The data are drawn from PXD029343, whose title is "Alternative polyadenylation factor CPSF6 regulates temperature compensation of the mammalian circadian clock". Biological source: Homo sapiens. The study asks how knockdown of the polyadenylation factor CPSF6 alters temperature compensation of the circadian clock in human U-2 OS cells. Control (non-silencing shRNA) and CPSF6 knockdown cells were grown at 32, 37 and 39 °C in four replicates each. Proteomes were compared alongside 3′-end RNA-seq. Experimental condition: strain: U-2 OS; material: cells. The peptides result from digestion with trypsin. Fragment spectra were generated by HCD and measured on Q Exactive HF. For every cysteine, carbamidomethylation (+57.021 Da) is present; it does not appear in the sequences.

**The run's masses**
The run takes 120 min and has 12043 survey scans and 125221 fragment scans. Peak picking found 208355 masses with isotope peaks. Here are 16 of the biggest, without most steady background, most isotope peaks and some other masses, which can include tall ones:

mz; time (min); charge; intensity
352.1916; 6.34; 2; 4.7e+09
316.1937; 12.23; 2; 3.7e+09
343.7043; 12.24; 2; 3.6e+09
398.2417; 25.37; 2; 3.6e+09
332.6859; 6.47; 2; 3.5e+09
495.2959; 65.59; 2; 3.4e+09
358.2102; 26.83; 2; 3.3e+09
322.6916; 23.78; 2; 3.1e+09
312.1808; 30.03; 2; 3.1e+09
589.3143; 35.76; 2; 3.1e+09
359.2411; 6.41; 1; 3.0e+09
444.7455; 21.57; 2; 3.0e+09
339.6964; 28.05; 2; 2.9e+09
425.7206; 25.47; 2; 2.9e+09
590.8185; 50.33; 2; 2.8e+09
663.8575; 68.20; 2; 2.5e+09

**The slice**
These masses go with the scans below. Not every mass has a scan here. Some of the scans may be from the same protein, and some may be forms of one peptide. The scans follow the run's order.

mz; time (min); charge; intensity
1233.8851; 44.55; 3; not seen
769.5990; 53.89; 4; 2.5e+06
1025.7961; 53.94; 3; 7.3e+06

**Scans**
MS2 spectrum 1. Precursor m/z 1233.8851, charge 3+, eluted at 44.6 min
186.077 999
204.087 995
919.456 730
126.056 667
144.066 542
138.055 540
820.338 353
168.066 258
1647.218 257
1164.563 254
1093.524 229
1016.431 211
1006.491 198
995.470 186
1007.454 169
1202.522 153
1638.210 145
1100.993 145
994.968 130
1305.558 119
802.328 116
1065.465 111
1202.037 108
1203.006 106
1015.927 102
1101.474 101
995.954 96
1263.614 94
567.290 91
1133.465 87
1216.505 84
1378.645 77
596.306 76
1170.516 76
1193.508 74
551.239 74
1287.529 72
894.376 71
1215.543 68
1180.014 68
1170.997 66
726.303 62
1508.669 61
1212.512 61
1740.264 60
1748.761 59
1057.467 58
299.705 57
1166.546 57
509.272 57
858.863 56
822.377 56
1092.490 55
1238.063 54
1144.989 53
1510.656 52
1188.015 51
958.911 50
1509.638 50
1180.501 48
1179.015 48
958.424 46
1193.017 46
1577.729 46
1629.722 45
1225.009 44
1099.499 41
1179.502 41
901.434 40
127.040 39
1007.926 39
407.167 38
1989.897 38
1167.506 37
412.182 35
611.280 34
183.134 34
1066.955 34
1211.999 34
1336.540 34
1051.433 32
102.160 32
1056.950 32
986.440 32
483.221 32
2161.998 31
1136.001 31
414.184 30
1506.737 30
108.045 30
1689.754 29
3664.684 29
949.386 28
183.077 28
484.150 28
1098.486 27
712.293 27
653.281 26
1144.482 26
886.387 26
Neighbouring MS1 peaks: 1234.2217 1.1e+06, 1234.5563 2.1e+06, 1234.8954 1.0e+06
Candidates:
- EFHHGPDPTDTAPGEQAQDVASSPPESSFQK with O-linked sugar of composition HexNAc2 (+406.159 Da) (unlocalised) (90%)
From: Endoplasmic reticulum resident protein 44 (ERP44, Q9BS26)
Annotation: 138.06: ox HexNAc fragment; 144.07: ox HexNAc fragment; 168.07: ox HexNAc-2H2O; 186.08: ox HexNAc-H2O; 204.09: ox HexNAc; 407.17: int(HGPD); 412.18: int(PGEQ); 414.18: b3; 483.22: int(PGEQA); 509.27: y4; 551.24: b4; 596.31: y5; 611.28: int(PGEQAQ); 653.28: b12++; 802.33: b7-H2O; 820.34: b7; 858.86: b16++; 894.38: b17++; 901.43: y8-H2O; 919.46: y8; 958.42: b18++; 986.44: y19-NH3++; 994.97: y19++; 995.47: y19++ 13C; 1006.49: y9; 1015.93: b19++; 1016.43: b19++ 13C; 1056.95: b20-NH3++; 1065.47: b20++; 1093.52: y10; 1098.49: Y0+++; 1100.99: b21++; 1133.47: b10; 1136.00: b22-NH3++; 1144.48: b22++; 1144.99: b22++ 13C; 1164.56: y11; 1179.02: b23-H2O++; 1179.50: b23-NH3++; 1180.01: b23-NH3++ 13C; 1188.02: b23++; 1216.51: b11-H2O; 1263.61: y12; 1287.53: b12-H2O; 1305.56: b12; 1378.65: y13; 1506.74: y14; 1577.73: y15; 1647.22: Y0++; 1748.76: Y1++

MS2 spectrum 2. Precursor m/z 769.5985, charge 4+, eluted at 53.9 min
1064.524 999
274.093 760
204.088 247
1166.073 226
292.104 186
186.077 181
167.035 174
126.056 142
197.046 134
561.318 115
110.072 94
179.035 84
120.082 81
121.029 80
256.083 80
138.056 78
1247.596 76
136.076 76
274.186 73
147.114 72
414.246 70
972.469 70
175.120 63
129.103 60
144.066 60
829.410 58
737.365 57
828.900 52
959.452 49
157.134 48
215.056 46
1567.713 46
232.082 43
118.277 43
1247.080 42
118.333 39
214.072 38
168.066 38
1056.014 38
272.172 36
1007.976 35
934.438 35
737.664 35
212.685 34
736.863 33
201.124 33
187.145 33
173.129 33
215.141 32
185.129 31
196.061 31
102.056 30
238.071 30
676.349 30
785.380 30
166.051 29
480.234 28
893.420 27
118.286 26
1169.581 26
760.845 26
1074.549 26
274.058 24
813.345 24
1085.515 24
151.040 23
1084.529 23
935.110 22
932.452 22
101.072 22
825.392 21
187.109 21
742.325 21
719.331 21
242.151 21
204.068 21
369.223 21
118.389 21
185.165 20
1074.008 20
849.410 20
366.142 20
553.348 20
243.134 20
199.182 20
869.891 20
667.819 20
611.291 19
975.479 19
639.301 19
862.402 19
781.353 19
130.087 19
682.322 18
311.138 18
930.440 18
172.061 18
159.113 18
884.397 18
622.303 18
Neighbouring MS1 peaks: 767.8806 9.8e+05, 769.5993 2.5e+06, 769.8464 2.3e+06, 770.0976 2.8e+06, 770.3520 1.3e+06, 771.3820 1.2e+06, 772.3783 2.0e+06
Candidates:
- LAGTESPVREEPGEDFPAAR with O-linked sugar of composition HexNAc1Hex1NeuAc2 (+947.323 Da); the site is not settled (90%)
From: Transferrin receptor protein 1 (TFRC, P02786)
Annotation: 102.06: imm E; 120.08: imm F; 138.06: ox HexNAc fragment; 144.07: ox HexNAc fragment; 157.13: a2; 168.07: ox HexNAc-2H2O; 175.12: y1; 185.13: b2; 186.08: ox HexNAc-H2O; 204.09: ox HexNAc; 242.15: b3; 274.09: ox NeuAc-H2O; 292.10: ox NeuAc; 366.14: ox HexHexNAc; 414.25: y4; 480.23: y9++; 561.32: y5; 676.35: y6; 736.86: y13++; 737.37: y13++ 13C; 785.38: y14++; 828.90: y15++; 862.40: y8; 893.42: y16++; 959.45: y9; 972.47: y18++; 1007.98: y19++; 1064.52: Y0++; 1166.07: Y1++; 1169.58: b11; 1567.71: b15

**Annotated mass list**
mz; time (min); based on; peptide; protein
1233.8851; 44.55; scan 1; EFHHGPDPTDTAPGEQAQDVASSPPESSFQK with O-linked sugar of composition HexNAc2 (+406.159 Da); the site is not settled; ERP44
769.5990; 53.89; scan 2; LAGTESPVREEPGEDFPAAR with O-linked sugar of composition HexNAc1Hex1NeuAc2 (+947.323 Da); the site is not settled; TFRC
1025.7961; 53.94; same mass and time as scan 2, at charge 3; LAGTESPVREEPGEDFPAAR plus O-linked sugar of composition HexNAc1Hex1NeuAc2 (+947.323 Da), site not determined; TFRC